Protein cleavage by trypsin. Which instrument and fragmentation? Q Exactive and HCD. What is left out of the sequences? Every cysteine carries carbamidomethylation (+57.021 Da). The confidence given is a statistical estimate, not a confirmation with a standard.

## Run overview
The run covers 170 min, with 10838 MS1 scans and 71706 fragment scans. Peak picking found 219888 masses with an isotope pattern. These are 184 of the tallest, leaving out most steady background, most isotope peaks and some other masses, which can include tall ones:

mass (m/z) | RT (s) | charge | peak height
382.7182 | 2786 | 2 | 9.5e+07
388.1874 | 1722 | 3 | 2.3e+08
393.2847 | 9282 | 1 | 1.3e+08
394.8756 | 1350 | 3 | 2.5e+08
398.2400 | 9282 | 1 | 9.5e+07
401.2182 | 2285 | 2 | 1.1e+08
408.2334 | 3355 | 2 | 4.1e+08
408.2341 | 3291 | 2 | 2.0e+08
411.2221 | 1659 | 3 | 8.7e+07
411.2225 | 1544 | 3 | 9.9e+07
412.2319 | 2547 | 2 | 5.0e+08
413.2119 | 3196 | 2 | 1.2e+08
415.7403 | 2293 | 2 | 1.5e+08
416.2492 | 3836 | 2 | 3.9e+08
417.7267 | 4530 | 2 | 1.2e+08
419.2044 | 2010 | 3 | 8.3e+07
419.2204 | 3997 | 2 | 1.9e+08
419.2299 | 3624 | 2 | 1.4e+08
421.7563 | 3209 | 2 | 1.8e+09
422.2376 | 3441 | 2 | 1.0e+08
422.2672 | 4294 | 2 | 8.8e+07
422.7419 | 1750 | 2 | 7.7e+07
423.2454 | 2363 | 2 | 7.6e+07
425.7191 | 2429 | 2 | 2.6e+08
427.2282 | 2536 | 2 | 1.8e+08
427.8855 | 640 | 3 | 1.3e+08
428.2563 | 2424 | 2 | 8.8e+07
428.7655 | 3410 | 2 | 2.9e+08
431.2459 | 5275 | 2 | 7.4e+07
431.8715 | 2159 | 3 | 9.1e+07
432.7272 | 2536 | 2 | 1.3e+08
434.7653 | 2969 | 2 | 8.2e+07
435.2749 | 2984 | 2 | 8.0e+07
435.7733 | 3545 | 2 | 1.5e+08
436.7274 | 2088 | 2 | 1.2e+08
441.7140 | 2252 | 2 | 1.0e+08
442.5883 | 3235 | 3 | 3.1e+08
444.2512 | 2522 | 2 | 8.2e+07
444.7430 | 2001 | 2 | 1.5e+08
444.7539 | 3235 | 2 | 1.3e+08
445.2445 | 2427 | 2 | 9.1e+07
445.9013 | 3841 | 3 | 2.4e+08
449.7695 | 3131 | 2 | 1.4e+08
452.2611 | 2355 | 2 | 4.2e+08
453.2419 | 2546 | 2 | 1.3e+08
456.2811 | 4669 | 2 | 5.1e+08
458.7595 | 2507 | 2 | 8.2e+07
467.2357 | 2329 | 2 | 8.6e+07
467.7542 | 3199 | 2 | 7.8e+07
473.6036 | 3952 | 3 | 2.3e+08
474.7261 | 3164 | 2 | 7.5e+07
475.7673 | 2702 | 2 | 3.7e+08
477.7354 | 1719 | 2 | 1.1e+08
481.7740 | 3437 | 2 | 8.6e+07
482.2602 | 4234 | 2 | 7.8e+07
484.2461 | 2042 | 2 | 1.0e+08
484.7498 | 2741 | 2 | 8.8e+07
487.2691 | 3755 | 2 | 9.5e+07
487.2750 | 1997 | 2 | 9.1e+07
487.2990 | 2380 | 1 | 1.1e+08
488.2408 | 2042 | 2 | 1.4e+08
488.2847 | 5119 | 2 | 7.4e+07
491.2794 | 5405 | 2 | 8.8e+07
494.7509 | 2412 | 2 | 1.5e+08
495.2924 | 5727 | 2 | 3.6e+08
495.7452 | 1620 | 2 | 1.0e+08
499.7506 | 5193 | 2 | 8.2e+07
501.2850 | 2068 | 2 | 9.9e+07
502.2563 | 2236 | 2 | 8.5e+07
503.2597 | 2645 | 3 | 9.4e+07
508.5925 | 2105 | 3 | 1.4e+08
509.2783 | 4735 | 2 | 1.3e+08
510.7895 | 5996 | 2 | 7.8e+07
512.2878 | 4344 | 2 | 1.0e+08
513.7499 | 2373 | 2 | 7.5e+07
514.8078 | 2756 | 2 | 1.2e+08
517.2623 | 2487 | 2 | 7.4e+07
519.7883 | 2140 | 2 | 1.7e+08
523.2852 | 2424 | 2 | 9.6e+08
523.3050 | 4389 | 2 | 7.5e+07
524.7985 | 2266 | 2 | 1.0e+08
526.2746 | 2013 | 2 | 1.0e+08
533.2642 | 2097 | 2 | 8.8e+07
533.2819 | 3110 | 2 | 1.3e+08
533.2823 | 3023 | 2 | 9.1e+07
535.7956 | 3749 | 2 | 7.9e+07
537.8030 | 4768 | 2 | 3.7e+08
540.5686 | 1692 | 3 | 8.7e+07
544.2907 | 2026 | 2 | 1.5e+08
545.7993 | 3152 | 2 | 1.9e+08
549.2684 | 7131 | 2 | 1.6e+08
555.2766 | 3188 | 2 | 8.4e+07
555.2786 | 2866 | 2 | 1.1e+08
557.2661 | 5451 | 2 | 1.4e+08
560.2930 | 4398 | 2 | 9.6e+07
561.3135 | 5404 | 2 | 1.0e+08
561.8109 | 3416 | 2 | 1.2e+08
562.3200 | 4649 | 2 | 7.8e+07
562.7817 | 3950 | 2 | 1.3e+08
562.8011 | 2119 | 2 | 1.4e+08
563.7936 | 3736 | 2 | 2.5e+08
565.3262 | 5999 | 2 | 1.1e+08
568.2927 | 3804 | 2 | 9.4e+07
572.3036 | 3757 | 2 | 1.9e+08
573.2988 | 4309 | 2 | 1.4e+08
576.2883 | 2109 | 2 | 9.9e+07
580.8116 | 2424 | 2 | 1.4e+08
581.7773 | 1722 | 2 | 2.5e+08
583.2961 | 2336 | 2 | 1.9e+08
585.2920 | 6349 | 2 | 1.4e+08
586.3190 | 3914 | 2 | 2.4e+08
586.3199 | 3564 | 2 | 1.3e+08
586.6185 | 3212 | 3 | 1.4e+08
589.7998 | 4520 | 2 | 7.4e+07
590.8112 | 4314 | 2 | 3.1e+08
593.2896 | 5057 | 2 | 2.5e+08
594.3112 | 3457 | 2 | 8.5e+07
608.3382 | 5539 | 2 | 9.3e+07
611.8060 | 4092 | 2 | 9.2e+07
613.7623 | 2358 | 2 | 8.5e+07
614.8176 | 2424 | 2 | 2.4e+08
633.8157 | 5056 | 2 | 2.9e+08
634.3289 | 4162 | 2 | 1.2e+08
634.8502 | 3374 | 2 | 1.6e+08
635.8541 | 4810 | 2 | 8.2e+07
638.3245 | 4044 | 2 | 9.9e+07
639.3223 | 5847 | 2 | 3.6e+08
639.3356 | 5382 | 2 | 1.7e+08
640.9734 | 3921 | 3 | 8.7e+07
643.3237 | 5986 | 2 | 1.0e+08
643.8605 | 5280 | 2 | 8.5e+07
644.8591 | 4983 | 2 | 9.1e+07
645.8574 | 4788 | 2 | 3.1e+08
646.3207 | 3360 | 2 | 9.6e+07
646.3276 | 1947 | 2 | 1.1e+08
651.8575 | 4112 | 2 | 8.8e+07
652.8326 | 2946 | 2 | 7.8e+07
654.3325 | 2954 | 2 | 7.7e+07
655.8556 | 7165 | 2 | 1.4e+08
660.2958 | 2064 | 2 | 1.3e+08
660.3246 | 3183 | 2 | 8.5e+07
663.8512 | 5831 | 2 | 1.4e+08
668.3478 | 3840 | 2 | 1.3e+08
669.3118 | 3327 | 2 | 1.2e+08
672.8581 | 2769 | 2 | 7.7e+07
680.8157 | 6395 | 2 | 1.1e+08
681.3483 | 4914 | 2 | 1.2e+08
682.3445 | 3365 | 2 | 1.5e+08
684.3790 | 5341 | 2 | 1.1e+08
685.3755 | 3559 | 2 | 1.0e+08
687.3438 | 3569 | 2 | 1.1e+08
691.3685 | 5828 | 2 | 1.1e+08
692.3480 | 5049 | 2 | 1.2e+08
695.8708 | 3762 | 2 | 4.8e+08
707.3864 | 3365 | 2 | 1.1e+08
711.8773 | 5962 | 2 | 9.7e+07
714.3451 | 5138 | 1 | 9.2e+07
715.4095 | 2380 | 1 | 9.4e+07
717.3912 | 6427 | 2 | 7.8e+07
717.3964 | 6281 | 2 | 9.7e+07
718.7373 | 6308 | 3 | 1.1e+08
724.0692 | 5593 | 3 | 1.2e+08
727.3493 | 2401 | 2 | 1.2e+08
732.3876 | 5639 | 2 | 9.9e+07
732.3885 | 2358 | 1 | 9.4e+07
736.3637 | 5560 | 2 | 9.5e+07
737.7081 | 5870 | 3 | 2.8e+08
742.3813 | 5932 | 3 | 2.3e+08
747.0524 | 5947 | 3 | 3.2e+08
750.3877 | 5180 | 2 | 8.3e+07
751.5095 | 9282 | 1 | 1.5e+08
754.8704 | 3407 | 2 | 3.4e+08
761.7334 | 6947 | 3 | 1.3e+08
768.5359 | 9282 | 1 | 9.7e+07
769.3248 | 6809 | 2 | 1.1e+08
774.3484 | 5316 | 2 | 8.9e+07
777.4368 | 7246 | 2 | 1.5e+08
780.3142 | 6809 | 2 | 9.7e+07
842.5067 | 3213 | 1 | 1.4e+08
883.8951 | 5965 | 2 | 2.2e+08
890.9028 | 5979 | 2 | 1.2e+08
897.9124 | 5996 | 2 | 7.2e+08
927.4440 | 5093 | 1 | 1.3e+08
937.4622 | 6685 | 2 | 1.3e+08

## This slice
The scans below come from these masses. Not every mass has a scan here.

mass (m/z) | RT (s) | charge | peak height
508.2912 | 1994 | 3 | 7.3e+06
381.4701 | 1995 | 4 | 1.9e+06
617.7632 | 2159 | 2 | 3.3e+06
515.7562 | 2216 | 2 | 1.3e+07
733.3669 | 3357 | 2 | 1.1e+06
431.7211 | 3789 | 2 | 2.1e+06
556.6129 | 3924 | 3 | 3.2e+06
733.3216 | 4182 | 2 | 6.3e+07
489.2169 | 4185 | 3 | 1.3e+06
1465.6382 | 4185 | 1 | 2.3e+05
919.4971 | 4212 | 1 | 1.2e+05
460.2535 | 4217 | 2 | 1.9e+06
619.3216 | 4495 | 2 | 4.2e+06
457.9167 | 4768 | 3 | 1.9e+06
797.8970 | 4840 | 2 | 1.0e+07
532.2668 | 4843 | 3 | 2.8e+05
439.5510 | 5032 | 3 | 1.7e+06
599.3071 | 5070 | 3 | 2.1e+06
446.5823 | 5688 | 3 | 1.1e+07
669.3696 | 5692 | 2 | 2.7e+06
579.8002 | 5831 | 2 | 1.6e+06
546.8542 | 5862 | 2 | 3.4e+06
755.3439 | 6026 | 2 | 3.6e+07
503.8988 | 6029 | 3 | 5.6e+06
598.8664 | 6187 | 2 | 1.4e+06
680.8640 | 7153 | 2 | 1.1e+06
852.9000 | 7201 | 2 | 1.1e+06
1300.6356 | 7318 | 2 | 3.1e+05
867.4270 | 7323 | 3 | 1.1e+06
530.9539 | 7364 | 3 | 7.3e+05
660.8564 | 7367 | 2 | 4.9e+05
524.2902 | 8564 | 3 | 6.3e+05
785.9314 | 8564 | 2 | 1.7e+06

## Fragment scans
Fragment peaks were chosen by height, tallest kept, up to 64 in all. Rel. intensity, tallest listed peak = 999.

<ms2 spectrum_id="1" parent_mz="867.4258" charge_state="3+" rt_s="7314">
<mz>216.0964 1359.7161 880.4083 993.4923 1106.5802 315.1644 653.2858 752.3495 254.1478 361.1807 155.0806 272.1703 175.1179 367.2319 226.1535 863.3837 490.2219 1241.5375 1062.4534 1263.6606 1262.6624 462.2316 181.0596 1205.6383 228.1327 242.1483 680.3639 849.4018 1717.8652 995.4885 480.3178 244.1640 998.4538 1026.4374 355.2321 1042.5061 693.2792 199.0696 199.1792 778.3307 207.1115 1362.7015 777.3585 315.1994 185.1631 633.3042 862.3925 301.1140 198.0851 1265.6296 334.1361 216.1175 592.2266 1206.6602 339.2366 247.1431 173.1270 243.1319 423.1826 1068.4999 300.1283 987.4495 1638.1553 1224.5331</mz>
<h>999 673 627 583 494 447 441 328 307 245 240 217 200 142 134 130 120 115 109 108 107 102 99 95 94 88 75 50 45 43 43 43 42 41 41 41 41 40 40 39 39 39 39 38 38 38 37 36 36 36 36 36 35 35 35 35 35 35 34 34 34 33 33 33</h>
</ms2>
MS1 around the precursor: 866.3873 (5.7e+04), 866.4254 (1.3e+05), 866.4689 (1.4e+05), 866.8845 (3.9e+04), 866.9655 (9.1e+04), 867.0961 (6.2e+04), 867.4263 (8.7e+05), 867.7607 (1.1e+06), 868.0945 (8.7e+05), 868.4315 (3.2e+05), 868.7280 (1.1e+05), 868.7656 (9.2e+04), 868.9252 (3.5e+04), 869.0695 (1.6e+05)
Leading candidate: SQVFSTYADNQPGVLIQVYEGER
Match confidence: almost certain
Fragment ions:
175.1179 → y1
361.1807 → y3
490.2219 → y4
653.2858 → y5
752.3495 → y6
880.4083 → y7
993.4923 → y8
1106.5802 → y9
1205.6383 → y10
1262.6624 → y11
1359.7161 → y12
680.3639 → y12(2+)
216.0964 → b2
315.1644 → b3
462.2316 → b4
1241.5375 → b11
862.3925 → y7-18
863.3837 → y7-17
198.0851 → b2-18
199.0696 → b2-17
155.0806 → int. PG
228.1327 → int. QV
242.1483 → int. IQ
247.1431 → int. VF
254.1478 → int. PGV
301.1140 → int. ADN
355.2321 → int. LIQ
367.2319 → int. PGVL
423.1826 → int. STYA
480.3178 → int. PGVLI
1263.6606 → y11+i

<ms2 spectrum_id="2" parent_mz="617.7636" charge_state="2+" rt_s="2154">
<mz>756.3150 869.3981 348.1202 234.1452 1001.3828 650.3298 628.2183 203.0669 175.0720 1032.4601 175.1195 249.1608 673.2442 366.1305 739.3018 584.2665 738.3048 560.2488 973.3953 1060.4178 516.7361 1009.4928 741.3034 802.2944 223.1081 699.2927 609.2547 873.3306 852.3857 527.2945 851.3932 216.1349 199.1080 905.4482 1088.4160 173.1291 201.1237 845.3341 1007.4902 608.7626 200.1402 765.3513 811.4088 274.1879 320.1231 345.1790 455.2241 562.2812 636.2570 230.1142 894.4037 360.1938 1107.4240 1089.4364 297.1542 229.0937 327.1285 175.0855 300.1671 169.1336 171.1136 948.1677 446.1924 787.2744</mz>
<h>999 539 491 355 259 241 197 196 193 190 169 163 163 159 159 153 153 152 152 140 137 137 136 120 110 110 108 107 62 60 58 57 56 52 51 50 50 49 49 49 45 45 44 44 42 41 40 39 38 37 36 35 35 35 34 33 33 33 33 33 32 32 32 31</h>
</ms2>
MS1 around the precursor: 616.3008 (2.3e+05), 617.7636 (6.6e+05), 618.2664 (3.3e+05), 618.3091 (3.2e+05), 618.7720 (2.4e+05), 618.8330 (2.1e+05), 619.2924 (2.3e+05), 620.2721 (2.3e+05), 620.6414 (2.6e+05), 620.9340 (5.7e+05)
Leading candidate: DSYIGDEAQSK with a sodium ion in place of a proton (+21.982 Da) (unlocalised)
Match confidence: highly likely
Fragment ions:
234.1452 → y2
562.2812 → y5
699.2927 → y6
756.3150 → y7
869.3981 → y8
1032.4601 → y9
516.7361 → y9(2+)
560.2488 → y10(2+)
203.0669 → b2
366.1305 → b3
673.2442 → b6
802.2944 → b7
873.3306 → b8
1001.3828 → b9
1088.4160 → b10
216.1349 → y2-18
345.1790 → y3-17
738.3048 → y7-18
851.3932 → y8-18
348.1202 → b3-18
175.0720 → a2
845.3341 → a8
973.3953 → a9
1060.4178 → a10
608.7626 → precursor-18(2+)
609.2547 → precursor-17(2+)
171.1136 → int. IG

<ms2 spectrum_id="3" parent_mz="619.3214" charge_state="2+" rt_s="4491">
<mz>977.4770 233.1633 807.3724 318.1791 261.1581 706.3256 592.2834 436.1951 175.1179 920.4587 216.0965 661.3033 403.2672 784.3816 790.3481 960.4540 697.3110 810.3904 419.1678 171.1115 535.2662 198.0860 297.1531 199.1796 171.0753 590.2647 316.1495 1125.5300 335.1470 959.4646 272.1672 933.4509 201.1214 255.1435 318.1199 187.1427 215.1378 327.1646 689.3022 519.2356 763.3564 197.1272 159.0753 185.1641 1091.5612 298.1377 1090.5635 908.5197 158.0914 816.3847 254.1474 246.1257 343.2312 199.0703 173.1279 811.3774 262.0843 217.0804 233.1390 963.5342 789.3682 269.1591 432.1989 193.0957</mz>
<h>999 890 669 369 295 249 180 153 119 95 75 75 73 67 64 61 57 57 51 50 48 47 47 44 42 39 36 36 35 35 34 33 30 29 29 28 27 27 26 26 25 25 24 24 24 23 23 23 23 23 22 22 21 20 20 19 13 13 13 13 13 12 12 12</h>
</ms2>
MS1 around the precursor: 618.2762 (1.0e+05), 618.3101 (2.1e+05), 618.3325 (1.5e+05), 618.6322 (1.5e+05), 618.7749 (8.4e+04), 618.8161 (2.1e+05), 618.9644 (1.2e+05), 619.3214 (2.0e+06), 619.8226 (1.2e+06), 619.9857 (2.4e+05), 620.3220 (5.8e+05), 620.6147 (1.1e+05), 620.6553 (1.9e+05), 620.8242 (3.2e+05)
Leading candidate: FIGITNGVTCR
Match confidence: almost certain
Fragment ions:
175.1179 → y1
335.1470 → y2
436.1951 → y3
535.2662 → y4
592.2834 → y5
706.3256 → y6
807.3724 → y7
920.4587 → y8
977.4770 → y9
1090.5635 → y10
261.1581 → b2
318.1791 → b3
158.0914 → y1-17
318.1199 → y2-17
419.1678 → y3-17
689.3022 → y6-17
789.3682 → y7-18
790.3481 → y7-17
959.4646 → y9-18
960.4540 → y9-17
233.1633 → a2
171.1115 → int. IG
173.1279 → int. VT-28
187.1427 → int. IT-28
197.1272 → int. IT-18
198.0860 → int. TN-18
201.1214 → int. VT
215.1378 → int. IT
216.0965 → int. TN
262.0843 → int. TC
1091.5612 → y10+i

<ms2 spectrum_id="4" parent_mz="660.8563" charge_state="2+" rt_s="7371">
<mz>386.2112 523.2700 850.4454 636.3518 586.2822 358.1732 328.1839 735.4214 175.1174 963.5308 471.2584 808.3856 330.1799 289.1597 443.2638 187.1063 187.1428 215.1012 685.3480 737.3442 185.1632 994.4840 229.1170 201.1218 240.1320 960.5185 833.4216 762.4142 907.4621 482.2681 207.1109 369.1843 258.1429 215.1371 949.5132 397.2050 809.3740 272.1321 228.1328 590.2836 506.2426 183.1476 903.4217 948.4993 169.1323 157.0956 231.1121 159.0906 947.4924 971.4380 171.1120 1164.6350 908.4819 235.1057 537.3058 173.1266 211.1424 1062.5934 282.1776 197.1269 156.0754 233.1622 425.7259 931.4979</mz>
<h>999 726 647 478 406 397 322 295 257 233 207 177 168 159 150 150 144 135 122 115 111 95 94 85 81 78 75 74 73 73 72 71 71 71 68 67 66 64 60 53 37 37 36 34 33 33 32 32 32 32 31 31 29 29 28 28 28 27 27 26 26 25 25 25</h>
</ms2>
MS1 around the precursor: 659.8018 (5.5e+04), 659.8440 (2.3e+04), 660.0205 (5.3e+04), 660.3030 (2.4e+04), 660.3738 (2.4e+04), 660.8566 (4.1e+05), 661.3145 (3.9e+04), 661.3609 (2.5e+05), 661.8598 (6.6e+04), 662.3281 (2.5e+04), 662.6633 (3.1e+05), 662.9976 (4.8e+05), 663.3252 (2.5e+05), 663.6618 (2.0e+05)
Leading candidate: (pyro)-QFVIDVLHPNR
Match confidence: almost certain
Fragment ions:
175.1174 → y1
289.1597 → y2
386.2112 → y3
523.2700 → y4
636.3518 → y5
735.4214 → y6
850.4454 → y7
425.7259 → y7(2+)
963.5308 → y8
482.2681 → y8(2+)
1062.5934 → y9
358.1732 → b3
471.2584 → b4
586.2822 → b5
685.3480 → b6
272.1321 → y2-17
369.1843 → y3-17
506.2426 → y4-17
833.4216 → y7-17
231.1121 → a2
330.1799 → a3
443.2638 → a4
187.1063 → int. DV-28
201.1218 → int. ID-28
215.1012 → int. DV
229.1170 → int. ID
328.1839 → int. VID

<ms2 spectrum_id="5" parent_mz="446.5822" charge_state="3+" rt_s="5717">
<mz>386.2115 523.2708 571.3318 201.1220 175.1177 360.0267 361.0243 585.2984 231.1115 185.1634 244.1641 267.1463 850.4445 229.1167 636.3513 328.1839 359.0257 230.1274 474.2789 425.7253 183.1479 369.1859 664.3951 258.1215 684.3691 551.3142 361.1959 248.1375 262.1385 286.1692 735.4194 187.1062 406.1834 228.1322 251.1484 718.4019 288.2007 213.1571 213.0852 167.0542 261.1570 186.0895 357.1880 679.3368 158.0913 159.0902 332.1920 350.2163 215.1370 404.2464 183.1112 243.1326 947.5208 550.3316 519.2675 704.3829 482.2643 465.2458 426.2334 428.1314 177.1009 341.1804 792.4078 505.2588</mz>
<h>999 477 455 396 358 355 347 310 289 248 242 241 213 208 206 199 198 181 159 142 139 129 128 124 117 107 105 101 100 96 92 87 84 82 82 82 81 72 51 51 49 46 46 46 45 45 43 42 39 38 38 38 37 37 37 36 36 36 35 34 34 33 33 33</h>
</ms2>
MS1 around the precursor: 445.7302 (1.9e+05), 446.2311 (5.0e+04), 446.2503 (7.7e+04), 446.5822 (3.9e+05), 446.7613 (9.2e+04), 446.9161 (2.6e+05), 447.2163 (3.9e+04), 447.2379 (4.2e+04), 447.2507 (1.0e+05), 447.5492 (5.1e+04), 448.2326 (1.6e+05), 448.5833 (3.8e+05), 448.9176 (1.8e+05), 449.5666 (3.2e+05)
Compared with scan 4, the neutral mass is about 17.03 Da heavier. Shared peaks include scan 4's y1, y3, y4, y5, y6, y7, y7(2+) and y8(2+).
Leading candidate: QFVIDVLHPNR
Match confidence: almost certain
Fragment ions:
175.1177 → y1
386.2115 → y3
523.2708 → y4
262.1385 → y4(2+)
636.3513 → y5
735.4194 → y6
850.4445 → y7
425.7253 → y7(2+)
482.2643 → y8(2+)
158.0913 → y1-17
369.1859 → y3-17
505.2588 → y4-18
718.4019 → y6-17
258.1215 → b2-18
357.1880 → b3-18
585.2984 → b5-18
684.3691 → b6-18
248.1375 → a2
328.1839 → int. VID
350.2163 → int. VLH

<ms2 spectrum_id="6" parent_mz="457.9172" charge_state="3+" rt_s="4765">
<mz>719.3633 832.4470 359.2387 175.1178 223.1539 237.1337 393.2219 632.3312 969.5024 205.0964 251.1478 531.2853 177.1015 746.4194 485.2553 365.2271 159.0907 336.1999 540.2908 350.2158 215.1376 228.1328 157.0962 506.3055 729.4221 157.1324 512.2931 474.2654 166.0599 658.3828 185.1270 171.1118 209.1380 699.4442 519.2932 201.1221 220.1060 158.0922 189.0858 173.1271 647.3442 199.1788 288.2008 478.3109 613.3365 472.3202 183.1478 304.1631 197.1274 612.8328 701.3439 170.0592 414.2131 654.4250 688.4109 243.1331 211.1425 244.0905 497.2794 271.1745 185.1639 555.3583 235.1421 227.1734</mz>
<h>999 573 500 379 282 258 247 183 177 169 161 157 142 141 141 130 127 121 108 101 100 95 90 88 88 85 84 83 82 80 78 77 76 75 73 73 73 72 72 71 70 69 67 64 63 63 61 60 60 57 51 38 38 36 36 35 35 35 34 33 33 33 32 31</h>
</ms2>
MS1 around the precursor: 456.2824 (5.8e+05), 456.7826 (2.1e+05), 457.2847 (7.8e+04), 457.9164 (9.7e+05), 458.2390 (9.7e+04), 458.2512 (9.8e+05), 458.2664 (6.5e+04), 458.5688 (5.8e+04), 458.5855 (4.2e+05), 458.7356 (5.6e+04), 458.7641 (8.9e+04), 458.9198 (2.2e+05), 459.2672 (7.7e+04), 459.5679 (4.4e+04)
Leading candidate: FGVVHISTGDALR
Match confidence: almost certain
Fragment ions:
175.1178 → y1
288.2008 → y2
359.2387 → y3
474.2654 → y4
531.2853 → y5
632.3312 → y6
719.3633 → y7
832.4470 → y8
969.5024 → y9
485.2553 → y9(2+)
612.8328 → y12(2+)
205.0964 → b2
304.1631 → b3
540.2908 → b5
158.0922 → y1-17
271.1745 → y2-17
177.1015 → a2
512.2931 → a5
157.0962 → int. GV
157.1324 → int. AL-28
173.1271 → int. IS-28
185.1270 → int. AL
189.0858 → int. ST
201.1221 → int. IS
209.1380 → int. VH-28
223.1539 → int. HI-28
237.1337 → int. VH
244.0905 → int. GDA
251.1478 → int. HI
336.1999 → int. VVH
350.2158 → int. VHI
393.2219 → int. GVVH
613.3365 → y12(2+)+i

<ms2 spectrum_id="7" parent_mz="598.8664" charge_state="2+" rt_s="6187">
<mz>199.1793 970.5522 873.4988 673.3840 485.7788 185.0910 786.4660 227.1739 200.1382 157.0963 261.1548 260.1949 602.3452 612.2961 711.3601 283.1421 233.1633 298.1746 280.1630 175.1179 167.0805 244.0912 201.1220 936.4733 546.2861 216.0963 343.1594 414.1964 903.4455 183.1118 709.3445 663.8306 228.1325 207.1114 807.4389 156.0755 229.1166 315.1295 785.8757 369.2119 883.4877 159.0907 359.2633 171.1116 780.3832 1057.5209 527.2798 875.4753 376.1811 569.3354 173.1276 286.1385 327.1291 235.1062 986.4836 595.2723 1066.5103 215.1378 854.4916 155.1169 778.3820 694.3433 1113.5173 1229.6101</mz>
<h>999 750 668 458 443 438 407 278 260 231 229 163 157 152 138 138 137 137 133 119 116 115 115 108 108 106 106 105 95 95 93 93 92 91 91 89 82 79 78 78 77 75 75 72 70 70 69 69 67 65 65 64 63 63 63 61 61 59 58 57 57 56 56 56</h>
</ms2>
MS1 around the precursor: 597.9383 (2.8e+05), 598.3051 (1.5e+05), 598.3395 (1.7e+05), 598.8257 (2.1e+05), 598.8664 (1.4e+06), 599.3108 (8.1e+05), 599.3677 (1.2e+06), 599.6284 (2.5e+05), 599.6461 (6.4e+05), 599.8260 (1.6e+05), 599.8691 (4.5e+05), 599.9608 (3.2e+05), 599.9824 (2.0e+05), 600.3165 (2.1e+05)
Leading candidate: ILPSIANEVLK
Match confidence: almost certain
Fragment ions:
260.1949 → y2
359.2633 → y3
602.3452 → y5
673.3840 → y6
786.4660 → y7
873.4988 → y8
970.5522 → y9
485.7788 → y9(2+)
227.1739 → b2
199.1793 → a2
157.0963 → int. PS-28
167.0805 → int. PS-18
173.1276 → int. SI-28
183.1118 → int. SI-18
185.0910 → int. PS
201.1220 → int. SI
216.0963 → int. NE-28
229.1166 → int. EV
244.0912 → int. NE
280.1630 → int. LPS-18
298.1746 → int. LPS
315.1295 → int. ANE
343.1594 → int. NEV
369.2119 → int. PSIA
414.1964 → int. ANEV
612.2961 → int. PSIANE

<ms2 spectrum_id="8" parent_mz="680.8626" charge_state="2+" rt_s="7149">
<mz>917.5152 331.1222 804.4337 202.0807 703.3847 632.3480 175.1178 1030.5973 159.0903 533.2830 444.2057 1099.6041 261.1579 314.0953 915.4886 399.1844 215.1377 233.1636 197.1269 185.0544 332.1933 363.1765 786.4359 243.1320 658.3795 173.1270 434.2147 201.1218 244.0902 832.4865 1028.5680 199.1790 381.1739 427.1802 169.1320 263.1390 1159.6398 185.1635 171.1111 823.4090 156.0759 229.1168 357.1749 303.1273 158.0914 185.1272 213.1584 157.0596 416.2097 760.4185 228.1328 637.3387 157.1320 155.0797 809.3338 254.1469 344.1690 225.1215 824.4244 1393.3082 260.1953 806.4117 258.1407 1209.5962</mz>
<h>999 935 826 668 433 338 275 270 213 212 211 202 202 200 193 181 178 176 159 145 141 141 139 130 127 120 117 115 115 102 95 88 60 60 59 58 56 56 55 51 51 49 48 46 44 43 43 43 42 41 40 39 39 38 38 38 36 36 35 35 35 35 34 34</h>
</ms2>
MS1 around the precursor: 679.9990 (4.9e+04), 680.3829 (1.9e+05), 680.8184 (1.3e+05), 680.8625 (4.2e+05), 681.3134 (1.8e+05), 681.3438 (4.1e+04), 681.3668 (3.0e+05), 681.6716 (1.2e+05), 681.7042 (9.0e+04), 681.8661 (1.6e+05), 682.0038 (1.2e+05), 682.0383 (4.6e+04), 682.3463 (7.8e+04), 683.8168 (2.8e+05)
Leading candidate: unknown

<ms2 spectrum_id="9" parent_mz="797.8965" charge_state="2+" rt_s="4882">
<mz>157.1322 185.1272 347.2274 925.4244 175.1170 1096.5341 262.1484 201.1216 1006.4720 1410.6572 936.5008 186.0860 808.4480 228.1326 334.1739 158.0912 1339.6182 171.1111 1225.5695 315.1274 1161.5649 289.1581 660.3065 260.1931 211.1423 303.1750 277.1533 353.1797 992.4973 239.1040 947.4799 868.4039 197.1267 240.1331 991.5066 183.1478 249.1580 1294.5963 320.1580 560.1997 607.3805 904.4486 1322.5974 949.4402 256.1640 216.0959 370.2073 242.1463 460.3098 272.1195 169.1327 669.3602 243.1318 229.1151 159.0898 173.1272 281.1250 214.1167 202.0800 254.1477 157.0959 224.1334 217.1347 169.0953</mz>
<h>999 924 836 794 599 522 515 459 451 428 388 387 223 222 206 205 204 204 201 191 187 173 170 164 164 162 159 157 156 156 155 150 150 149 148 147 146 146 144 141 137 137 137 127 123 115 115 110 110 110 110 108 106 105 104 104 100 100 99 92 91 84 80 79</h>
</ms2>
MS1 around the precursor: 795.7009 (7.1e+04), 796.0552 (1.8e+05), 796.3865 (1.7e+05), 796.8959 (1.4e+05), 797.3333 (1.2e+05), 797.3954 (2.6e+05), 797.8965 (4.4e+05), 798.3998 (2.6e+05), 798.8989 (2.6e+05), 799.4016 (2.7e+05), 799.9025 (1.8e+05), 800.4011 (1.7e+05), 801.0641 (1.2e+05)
Leading candidate: AIANECQSNFISIK
Match confidence: almost certain
Fragment ions:
260.1931 → y2
347.2274 → y3
460.3098 → y4
607.3805 → y5
808.4480 → y7
936.5008 → y8
1096.5341 → y9
1225.5695 → y10
1339.6182 → y11
1410.6572 → y12
185.1272 → b2
256.1640 → b3
370.2073 → b4
1322.5974 → y11-17
353.1797 → b4-17
157.1322 → a2
315.1274 → int. ANE

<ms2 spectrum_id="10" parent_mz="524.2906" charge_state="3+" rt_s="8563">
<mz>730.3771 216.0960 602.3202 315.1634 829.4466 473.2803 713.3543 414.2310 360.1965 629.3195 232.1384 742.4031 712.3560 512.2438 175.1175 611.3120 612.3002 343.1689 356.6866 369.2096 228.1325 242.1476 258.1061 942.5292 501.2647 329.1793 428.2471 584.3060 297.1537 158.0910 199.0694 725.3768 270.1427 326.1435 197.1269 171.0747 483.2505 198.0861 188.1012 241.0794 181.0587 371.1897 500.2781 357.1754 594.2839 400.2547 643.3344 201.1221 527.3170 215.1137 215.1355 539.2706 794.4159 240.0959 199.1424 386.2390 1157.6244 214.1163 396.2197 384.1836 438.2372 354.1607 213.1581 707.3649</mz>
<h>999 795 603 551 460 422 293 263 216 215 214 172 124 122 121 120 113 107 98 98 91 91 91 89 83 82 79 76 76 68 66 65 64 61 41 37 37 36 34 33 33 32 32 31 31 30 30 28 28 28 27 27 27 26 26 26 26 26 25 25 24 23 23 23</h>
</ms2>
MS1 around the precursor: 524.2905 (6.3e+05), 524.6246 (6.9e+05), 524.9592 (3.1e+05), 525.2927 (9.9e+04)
Leading candidate: TNVVSQIVQELQGR
Match confidence: almost certain
Fragment ions:
175.1175 → y1
232.1384 → y2
360.1965 → y3
473.2803 → y4
602.3202 → y5
730.3771 → y6
829.4466 → y7
942.5292 → y8
1157.6244 → y10
216.0960 → b2
315.1634 → b3
414.2310 → b4
501.2647 → b5
629.3195 → b6
742.4031 → b7
158.0910 → y1-17
215.1137 → y2-17
343.1689 → y3-17
584.3060 → y5-18
713.3543 → y6-17
356.6866 → y6-18(2+)
357.1754 → y6-17(2+)
198.0861 → b2-18
199.0694 → b2-17
297.1537 → b3-18
396.2197 → b4-18
483.2505 → b5-18
611.3120 → b6-18
725.3768 → b7-17
188.1012 → a2
386.2390 → a4
199.1424 → int. VV
213.1581 → int. IV
214.1163 → int. NV
228.1325 → int. VQ
240.0959 → int. QE-18
242.1476 → int. QI
258.1061 → int. QE
329.1793 → int. SQI
371.1897 → int. QEL
428.2471 → int. VSQI

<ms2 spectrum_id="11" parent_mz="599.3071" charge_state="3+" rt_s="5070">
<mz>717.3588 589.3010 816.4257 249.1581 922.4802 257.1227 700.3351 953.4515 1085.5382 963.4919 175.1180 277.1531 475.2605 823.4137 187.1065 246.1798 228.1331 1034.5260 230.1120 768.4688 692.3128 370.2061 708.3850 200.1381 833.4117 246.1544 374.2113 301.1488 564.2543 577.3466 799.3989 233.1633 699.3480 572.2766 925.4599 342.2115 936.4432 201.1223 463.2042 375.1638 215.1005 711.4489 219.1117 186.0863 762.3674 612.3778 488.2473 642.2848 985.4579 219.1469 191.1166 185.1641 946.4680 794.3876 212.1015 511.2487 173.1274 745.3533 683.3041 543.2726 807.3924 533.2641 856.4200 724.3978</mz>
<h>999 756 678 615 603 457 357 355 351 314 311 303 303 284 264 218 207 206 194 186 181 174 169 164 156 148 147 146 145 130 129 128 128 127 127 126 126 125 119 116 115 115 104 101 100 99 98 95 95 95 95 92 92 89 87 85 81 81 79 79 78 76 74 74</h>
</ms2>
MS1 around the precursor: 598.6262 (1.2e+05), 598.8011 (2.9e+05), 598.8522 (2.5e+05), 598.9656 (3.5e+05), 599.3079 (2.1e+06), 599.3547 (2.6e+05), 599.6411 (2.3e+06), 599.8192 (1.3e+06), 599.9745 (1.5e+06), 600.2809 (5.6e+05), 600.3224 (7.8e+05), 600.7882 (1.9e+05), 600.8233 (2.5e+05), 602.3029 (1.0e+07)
Leading candidate: AANLYTQAFVQNTQAR
Match confidence: almost certain
Fragment ions:
175.1180 → y1
246.1544 → y2
374.2113 → y3
475.2605 → y4
589.3010 → y5
717.3588 → y6
816.4257 → y7
963.4919 → y8
1034.5260 → y9
257.1227 → b3
370.2061 → b4
533.2641 → b5
762.3674 → b7
833.4117 → b8
572.2766 → y5-17
699.3480 → y6-18
700.3351 → y6-17
799.3989 → y7-17
946.4680 → y8-17
745.3533 → b7-17
342.2115 → a4
186.0863 → int. AN
191.1166 → int. AF-28
200.1381 → int. NL-28
212.1015 → int. TQ-18
219.1117 → int. AF
228.1331 → int. NL
230.1120 → int. TQ
249.1581 → int. LY-28
277.1531 → int. LY
301.1488 → int. TQA

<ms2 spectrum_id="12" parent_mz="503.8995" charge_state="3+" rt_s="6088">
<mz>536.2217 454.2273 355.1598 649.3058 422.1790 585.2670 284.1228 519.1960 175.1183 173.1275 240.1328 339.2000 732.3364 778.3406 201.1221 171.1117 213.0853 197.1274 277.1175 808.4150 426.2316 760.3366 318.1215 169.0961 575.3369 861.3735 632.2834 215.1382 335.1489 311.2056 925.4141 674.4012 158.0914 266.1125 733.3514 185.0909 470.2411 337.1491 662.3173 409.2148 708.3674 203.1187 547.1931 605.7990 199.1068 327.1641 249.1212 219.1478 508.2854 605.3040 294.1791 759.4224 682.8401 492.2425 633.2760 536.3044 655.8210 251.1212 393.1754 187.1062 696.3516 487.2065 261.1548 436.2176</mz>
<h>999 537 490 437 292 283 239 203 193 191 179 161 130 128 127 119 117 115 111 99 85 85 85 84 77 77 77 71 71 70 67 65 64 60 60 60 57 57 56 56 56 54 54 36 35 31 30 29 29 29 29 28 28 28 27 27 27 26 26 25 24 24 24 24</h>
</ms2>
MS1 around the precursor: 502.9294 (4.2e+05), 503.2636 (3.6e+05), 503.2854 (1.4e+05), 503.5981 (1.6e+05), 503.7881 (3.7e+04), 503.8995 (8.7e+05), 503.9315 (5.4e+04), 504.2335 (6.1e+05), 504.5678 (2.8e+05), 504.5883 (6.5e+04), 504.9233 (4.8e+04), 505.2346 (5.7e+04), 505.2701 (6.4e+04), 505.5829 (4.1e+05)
Leading candidate: DPAAVMFEINSCR
Match confidence: almost certain
Fragment ions:
175.1183 → y1
335.1489 → y2
422.1790 → y3
536.2217 → y4
649.3058 → y5
778.3406 → y6
925.4141 → y7
213.0853 → b2
284.1228 → b3
355.1598 → b4
454.2273 → b5
585.2670 → b6
732.3364 → b7
861.3735 → b8
158.0914 → y1-17
318.1215 → y2-17
519.1960 → y4-17
632.2834 → y5-17
760.3366 → y6-18
266.1125 → b3-18
337.1491 → b4-18
436.2176 → b5-18
185.0909 → a2
327.1641 → a4
426.2316 → a5
169.0961 → int. PA
171.1117 → int. AV
240.1328 → int. PAA
249.1212 → int. FE-28
277.1175 → int. FE
339.2000 → int. PAAV
470.2411 → int. PAAVM

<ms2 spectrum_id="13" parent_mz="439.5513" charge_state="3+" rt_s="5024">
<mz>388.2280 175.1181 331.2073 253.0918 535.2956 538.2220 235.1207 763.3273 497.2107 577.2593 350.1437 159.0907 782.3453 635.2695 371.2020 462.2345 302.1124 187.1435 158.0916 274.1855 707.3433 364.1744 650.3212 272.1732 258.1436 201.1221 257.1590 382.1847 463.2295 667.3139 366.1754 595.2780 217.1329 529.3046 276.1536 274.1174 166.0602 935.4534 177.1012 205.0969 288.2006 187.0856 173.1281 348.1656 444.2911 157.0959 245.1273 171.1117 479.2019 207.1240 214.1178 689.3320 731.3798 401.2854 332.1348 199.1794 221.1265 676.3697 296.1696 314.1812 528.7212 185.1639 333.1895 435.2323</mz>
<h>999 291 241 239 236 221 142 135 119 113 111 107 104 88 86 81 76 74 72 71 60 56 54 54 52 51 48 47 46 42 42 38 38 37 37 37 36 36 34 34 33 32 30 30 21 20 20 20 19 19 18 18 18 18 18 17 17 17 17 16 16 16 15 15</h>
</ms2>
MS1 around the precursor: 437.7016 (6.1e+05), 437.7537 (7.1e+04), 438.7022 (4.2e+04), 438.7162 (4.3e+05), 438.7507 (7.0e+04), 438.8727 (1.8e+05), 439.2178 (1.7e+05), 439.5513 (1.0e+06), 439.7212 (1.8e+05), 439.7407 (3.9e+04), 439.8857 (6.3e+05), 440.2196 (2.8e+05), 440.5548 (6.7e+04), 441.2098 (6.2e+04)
Leading candidate: FPHDIGDFGGVR
Match confidence: almost certain
Fragment ions:
175.1181 → y1
274.1855 → y2
331.2073 → y3
388.2280 → y4
535.2956 → y5
650.3212 → y6
707.3433 → y7
935.4534 → y9
245.1273 → b2
382.1847 → b3
497.2107 → b4
667.3139 → b6
782.3453 → b7
158.0916 → y1-17
257.1590 → y2-17
314.1812 → y3-17
371.2020 → y4-17
689.3320 → y7-18
364.1744 → b3-18
479.2019 → b4-18
217.1329 → a2
157.0959 → int. GV
171.1117 → int. IG
177.1012 → int. FG-28
205.0969 → int. FG
214.1178 → int. GGV
253.0918 → int. HD
350.1437 → int. PHD
366.1754 → int. HDI
463.2295 → int. PHDI

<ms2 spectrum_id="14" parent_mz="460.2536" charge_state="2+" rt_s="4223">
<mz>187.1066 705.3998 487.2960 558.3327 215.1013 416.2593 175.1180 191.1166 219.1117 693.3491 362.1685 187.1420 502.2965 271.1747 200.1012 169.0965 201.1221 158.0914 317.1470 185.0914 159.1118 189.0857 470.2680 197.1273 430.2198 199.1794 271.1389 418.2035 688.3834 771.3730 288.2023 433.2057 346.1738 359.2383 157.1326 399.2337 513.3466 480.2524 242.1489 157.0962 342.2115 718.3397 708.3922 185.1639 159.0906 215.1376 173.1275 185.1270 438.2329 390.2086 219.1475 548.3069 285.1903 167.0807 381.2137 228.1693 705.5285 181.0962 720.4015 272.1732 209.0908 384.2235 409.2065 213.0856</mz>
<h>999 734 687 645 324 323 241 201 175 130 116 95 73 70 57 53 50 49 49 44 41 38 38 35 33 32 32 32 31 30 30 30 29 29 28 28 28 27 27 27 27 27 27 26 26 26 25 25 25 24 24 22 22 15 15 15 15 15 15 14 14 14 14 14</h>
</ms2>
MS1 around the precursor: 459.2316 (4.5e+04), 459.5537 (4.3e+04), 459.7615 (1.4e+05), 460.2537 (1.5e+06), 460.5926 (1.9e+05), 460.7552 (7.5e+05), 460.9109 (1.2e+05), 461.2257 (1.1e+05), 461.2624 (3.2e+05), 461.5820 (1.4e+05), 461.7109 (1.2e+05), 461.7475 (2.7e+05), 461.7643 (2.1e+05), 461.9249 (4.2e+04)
Leading candidate: DVFAAGAIR
Match confidence: almost certain
Fragment ions:
175.1180 → y1
288.2023 → y2
359.2383 → y3
416.2593 → y4
487.2960 → y5
558.3327 → y6
705.3998 → y7
215.1013 → b2
362.1685 → b3
433.2057 → b4
158.0914 → y1-17
271.1747 → y2-17
342.2115 → y3-17
399.2337 → y4-17
470.2680 → y5-17
187.1066 → a2
157.1326 → int. AI-28
185.1270 → int. AI
191.1166 → int. FA-28
200.1012 → int. AAG
219.1117 → int. FA
242.1489 → int. GAI
271.1389 → int. AAGA

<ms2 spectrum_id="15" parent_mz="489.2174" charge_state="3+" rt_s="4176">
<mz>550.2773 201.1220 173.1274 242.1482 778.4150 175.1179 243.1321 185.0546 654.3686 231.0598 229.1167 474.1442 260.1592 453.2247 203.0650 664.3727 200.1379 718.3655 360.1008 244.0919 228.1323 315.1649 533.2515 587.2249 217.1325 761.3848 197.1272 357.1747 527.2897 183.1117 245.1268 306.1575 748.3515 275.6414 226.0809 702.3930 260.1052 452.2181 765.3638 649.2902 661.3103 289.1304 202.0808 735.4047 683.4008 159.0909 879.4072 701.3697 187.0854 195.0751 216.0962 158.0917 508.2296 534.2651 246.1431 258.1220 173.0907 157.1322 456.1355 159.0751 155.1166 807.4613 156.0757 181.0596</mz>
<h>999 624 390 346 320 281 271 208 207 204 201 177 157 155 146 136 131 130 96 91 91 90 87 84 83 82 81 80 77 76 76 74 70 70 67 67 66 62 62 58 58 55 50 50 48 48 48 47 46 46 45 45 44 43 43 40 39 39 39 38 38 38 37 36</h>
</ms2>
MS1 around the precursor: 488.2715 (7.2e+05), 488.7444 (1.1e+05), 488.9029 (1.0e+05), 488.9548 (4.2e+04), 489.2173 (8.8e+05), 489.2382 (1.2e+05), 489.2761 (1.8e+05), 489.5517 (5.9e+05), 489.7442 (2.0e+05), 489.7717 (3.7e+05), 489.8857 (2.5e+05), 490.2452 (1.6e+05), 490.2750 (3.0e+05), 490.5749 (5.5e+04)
Leading candidate: DDENINSQPFMR
Match confidence: almost certain
Fragment ions:
175.1179 → y1
306.1575 → y2
453.2247 → y3
550.2773 → y4
275.6414 → y4(2+)
765.3638 → y6
879.4072 → y7
231.0598 → b2
360.1008 → b3
474.1442 → b4
587.2249 → b5
158.0917 → y1-17
289.1304 → y2-17
533.2515 → y4-17
661.3103 → y5-17
456.1355 → b4-18
203.0650 → a2
315.1649 → int. INS
357.1747 → int. ENI

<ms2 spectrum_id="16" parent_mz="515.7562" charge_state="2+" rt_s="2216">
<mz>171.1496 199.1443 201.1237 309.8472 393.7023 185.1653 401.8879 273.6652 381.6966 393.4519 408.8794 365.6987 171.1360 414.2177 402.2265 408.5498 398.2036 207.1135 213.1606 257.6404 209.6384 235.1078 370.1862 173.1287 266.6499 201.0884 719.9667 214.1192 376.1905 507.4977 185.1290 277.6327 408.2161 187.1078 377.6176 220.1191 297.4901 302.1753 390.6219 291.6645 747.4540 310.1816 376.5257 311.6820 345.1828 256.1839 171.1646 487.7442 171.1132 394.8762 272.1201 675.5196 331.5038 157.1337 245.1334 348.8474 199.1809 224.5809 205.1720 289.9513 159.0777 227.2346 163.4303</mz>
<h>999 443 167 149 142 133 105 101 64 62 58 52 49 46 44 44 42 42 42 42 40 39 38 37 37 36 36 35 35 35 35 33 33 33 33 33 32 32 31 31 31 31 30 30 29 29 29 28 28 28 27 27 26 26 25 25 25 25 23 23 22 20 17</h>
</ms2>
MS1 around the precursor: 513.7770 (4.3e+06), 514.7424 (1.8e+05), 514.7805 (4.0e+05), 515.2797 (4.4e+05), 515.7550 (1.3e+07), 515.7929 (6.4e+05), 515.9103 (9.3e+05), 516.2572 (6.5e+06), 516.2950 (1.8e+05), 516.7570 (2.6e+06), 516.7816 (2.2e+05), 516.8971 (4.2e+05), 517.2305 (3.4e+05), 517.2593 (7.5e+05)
Leading candidate: unidentified

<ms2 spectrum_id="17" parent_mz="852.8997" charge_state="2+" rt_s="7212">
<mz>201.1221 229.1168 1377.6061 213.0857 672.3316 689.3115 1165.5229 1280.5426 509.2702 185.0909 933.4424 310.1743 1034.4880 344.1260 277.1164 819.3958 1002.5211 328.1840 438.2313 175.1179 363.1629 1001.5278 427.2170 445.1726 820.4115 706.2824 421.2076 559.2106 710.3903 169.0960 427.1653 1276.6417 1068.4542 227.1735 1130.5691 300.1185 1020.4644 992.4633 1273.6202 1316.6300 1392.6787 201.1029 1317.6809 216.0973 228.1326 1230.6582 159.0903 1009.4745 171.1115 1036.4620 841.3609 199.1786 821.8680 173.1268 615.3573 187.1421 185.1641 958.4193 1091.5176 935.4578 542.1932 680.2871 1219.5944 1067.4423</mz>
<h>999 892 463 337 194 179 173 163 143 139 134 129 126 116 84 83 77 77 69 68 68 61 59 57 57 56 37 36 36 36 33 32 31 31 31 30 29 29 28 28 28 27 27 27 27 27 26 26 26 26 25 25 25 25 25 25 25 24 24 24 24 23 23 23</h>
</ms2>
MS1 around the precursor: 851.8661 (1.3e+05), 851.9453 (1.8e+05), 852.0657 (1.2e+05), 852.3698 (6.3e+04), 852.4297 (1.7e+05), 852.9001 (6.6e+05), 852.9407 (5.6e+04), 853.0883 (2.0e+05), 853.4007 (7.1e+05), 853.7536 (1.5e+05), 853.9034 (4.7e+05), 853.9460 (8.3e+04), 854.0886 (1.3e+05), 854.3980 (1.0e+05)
Leading candidate: DLVPDMTNFYAQYK
Match confidence: almost certain
Fragment ions:
310.1743 → y2
438.2313 → y3
509.2702 → y4
672.3316 → y5
819.3958 → y6
933.4424 → y7
1034.4880 → y8
1165.5229 → y9
1280.5426 → y10
1377.6061 → y11
689.3115 → y11(2+)
229.1168 → b2
328.1840 → b3
421.2076 → y3-17
201.1221 → a2
185.0909 → int. PD-28
213.0857 → int. PD
216.0973 → int. TN
344.1260 → int. PDM
363.1629 → int. TNF
445.1726 → int. PDMT
559.2106 → int. PDMTN
706.2824 → int. PDMTNF

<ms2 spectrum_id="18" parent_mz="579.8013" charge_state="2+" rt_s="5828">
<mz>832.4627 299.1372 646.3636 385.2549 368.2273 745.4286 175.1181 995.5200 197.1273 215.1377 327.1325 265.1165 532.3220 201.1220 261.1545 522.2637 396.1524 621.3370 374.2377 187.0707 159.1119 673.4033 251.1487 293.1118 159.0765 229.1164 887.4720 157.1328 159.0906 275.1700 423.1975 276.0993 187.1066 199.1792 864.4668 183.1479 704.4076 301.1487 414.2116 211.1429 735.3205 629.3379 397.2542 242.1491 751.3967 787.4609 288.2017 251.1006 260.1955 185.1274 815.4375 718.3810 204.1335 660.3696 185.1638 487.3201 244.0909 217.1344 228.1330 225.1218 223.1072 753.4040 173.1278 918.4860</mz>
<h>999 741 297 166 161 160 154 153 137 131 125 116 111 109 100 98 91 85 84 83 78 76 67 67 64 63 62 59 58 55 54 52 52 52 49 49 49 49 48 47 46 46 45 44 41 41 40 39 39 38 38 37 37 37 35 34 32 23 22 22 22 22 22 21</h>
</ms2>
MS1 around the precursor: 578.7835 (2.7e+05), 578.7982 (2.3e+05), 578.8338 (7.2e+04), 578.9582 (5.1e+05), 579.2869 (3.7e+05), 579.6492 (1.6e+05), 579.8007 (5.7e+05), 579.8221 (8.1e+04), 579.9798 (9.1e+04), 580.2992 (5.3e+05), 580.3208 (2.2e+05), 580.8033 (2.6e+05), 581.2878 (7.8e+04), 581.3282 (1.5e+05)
Leading candidate: YYSVNFPLR
Match confidence: almost certain
Fragment ions:
175.1181 → y1
288.2017 → y2
385.2549 → y3
532.3220 → y4
646.3636 → y5
745.4286 → y6
832.4627 → y7
995.5200 → y8
327.1325 → b2
368.2273 → y3-17
629.3379 → y5-17
815.4375 → y7-17
396.1524 → b3-18
299.1372 → a2
159.1119 → int. SV-28
183.1479 → int. PL-28
187.1066 → int. SV
211.1429 → int. PL
223.1072 → int. YS-28
251.1006 → int. YS
301.1487 → int. SVN

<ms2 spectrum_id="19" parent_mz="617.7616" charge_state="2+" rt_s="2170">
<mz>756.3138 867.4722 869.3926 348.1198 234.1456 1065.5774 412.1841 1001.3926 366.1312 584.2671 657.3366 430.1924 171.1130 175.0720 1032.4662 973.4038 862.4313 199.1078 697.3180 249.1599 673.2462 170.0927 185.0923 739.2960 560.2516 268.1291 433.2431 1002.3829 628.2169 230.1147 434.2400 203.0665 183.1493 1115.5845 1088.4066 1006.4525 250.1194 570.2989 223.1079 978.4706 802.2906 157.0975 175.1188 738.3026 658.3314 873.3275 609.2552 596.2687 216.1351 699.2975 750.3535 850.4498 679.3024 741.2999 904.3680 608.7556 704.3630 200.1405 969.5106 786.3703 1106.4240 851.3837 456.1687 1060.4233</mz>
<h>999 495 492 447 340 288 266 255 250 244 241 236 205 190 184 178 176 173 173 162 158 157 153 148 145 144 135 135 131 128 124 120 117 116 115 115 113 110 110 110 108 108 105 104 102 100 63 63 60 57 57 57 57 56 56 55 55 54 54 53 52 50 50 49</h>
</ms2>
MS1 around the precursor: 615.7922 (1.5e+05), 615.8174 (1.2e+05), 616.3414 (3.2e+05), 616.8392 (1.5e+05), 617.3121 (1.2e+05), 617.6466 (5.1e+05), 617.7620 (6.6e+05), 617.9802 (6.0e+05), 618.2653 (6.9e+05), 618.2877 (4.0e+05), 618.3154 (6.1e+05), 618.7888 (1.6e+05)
The same precursor as scan 2 and at about the same time. A modification may sit on another residue here, which would move the fragments between the two sites. Recurring here: that scan's b9, b10, y2, y6, y7, y8, y9 and y10(2+).
Leading candidate: DSYIGDEAQSK + a sodium ion in place of a proton (+21.982 Da) (site open)
Match confidence: highly likely
Fragment ions:
234.1456 → y2
433.2431 → y4
584.2671 → y5
699.2975 → y6
756.3138 → y7
869.3926 → y8
1032.4662 → y9
560.2516 → y10(2+)
203.0665 → b2
366.1312 → b3
802.2906 → b7
873.3275 → b8
1001.3926 → b9
1088.4066 → b10
216.1351 → y2-18
738.3026 → y7-18
739.2960 → y7-17
851.3837 → y8-18
348.1198 → b3-18
175.0720 → a2
1060.4233 → a10
608.7556 → precursor-18(2+)
609.2552 → precursor-17(2+)
171.1130 → int. IG

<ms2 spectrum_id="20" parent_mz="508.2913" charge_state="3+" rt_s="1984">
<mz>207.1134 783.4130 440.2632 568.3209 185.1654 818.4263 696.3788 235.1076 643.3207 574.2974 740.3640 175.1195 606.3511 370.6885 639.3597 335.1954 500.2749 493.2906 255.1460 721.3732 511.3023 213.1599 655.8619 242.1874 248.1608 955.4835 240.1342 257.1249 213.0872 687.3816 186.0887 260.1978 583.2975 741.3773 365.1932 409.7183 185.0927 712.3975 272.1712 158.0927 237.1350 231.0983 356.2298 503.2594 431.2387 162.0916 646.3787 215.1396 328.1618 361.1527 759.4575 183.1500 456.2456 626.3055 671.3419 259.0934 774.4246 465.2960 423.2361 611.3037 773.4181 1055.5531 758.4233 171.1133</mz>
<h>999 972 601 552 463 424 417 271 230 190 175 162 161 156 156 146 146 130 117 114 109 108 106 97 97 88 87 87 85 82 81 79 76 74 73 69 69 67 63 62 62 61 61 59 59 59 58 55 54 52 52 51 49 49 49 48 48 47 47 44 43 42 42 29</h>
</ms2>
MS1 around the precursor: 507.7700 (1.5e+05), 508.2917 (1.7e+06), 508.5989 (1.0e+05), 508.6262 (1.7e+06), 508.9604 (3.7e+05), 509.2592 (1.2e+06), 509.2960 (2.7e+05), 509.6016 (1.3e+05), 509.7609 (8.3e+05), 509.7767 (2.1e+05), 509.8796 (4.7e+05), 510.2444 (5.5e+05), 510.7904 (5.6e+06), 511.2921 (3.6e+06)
Leading candidate: VLKQVHPDTGISTK
Match confidence: almost certain
Fragment ions:
248.1608 → y2
335.1954 → y3
606.3511 → y6
721.3732 → y7
818.4263 → y8
409.7183 → y8(2+)
955.4835 → y9
655.8619 → y12(2+)
712.3975 → y13(2+)
213.1599 → b2
583.2975 → y11-17(2+)
185.1654 → a2
356.2298 → int. KQV
365.1932 → int. QVH
493.2906 → int. KQVH

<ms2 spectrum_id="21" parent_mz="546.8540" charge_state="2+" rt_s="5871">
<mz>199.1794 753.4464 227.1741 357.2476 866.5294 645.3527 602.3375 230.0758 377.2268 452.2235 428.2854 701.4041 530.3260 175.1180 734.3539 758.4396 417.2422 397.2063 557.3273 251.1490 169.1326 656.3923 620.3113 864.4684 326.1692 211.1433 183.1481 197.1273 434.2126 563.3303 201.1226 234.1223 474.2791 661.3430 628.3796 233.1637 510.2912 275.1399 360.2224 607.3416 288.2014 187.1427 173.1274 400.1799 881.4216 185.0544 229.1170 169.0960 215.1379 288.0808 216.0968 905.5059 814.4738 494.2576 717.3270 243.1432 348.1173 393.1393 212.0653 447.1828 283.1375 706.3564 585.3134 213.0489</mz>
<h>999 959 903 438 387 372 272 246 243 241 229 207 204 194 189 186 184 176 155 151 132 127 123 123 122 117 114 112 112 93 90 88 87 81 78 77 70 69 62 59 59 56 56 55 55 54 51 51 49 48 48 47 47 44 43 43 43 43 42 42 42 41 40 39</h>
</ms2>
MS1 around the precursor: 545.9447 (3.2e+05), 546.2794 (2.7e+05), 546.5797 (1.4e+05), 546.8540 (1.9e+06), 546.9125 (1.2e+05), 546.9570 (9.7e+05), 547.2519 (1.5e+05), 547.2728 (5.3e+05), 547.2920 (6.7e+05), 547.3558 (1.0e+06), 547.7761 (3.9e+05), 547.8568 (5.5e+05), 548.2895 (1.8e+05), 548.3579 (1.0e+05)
Leading candidate: IILPVEAPIK
Match confidence: highly likely
Fragment ions:
357.2476 → y3
428.2854 → y4
557.3273 → y5
656.3923 → y6
753.4464 → y7
377.2268 → y7(2+)
866.5294 → y8
227.1741 → b2
199.1794 → a2
169.0960 → int. AP
169.1326 → int. PV-28
183.1481 → int. LP-28
197.1273 → int. PV
201.1226 → int. VE-28
211.1433 → int. LP
229.1170 → int. VE
326.1692 → int. PVE
397.2063 → int. PVEA
494.2576 → int. PVEAP
607.3416 → int. PVEAPI

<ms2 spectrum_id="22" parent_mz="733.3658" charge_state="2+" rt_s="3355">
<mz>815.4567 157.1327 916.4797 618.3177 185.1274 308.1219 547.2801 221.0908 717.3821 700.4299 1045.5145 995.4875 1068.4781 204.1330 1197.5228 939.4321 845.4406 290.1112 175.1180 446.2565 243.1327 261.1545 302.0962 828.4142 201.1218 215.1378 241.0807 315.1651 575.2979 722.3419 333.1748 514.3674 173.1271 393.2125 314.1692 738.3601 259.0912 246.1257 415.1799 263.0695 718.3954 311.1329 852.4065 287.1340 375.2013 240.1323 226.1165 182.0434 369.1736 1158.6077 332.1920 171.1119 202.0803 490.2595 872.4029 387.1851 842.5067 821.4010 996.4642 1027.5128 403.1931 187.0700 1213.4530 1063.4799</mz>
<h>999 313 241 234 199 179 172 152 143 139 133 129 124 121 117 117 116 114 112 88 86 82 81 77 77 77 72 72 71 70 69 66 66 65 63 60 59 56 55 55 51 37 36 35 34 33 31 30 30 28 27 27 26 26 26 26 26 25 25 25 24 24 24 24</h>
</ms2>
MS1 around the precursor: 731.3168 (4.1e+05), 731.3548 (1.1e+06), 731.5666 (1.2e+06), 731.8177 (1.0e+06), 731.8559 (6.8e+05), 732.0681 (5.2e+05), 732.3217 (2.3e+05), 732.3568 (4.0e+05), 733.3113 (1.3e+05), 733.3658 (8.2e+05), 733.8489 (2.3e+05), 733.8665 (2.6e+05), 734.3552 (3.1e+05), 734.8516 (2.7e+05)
Leading candidate: unknown

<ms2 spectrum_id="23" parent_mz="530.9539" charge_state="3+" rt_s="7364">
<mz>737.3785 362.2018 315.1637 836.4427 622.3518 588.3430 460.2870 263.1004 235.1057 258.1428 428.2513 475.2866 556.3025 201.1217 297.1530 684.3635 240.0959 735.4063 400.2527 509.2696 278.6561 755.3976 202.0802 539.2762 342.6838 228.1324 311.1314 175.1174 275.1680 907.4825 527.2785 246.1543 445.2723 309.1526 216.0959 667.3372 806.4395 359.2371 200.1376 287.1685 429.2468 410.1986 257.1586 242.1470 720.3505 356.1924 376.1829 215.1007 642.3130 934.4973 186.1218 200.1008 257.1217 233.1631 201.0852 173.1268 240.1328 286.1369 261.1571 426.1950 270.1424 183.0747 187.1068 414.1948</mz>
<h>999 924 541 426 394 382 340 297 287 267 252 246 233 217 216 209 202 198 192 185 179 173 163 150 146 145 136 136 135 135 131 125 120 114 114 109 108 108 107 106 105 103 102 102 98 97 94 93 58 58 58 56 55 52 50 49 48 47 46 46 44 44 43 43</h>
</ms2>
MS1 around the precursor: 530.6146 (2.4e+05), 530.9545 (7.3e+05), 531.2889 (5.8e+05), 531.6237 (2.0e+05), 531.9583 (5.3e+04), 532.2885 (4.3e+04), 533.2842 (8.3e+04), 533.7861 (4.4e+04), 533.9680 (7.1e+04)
Leading candidate: ISNLQQAVDFISQK
Match confidence: almost certain
Fragment ions:
275.1680 → y2
362.2018 → y3
475.2866 → y4
622.3518 → y5
737.3785 → y6
836.4427 → y7
907.4825 → y8
201.1217 → b2
315.1637 → b3
428.2513 → b4
556.3025 → b5
684.3635 → b6
755.3976 → b7
257.1586 → y2-18
258.1428 → y2-17
720.3505 → y6-17
509.2696 → y9-18(2+)
297.1530 → b3-18
539.2762 → b5-17
667.3372 → b6-17
173.1268 → a2
287.1685 → a3
400.2527 → a4
187.1068 → int. VD-28
200.1008 → int. QA
200.1376 → int. NL-28
202.0802 → int. SN
215.1007 → int. VD
216.0959 → int. SQ
228.1324 → int. NL
233.1631 → int. FI-28
235.1057 → int. DF-28
242.1470 → int. LQ
257.1217 → int. QQ
261.1571 → int. FI
263.1004 → int. DF
286.1369 → int. AVD
356.1924 → int. NLQ
376.1829 → int. DFI
414.1948 → int. QAVD

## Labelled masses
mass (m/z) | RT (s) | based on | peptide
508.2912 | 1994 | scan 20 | VLKQVHPDTGISTK
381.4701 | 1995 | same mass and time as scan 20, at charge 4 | VLKQVHPDTGISTK
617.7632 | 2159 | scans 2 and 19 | DSYIGDEAQSK plus a sodium ion in place of a proton (+21.982 Da), site not determined
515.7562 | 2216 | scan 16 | not assigned
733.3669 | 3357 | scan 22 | not assigned
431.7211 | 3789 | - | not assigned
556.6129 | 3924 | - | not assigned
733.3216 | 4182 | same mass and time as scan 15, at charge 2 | DDENINSQPFMR
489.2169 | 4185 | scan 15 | DDENINSQPFMR
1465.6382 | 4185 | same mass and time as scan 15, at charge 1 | DDENINSQPFMR
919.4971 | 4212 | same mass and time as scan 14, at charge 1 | DVFAAGAIR
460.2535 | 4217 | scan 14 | DVFAAGAIR
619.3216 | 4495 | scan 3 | FIGITNGVTCR
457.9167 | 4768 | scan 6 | FGVVHISTGDALR
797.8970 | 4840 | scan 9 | AIANECQSNFISIK
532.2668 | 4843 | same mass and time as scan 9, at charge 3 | AIANECQSNFISIK
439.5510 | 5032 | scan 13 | FPHDIGDFGGVR
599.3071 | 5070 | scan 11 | AANLYTQAFVQNTQAR
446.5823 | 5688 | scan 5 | QFVIDVLHPNR
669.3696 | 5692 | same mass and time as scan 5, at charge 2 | QFVIDVLHPNR
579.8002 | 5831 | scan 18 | YYSVNFPLR
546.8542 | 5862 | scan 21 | IILPVEAPIK
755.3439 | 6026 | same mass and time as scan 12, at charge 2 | DPAAVMFEINSCR
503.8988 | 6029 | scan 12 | DPAAVMFEINSCR
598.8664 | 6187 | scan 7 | ILPSIANEVLK
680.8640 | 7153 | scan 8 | not assigned
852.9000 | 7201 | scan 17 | DLVPDMTNFYAQYK
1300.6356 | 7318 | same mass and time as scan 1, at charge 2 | SQVFSTYADNQPGVLIQVYEGER
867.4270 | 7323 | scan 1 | SQVFSTYADNQPGVLIQVYEGER
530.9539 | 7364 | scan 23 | ISNLQQAVDFISQK
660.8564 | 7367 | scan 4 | (pyro)-QFVIDVLHPNR
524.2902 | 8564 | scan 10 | TNVVSQIVQELQGR
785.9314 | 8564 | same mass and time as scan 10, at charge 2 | TNVVSQIVQELQGR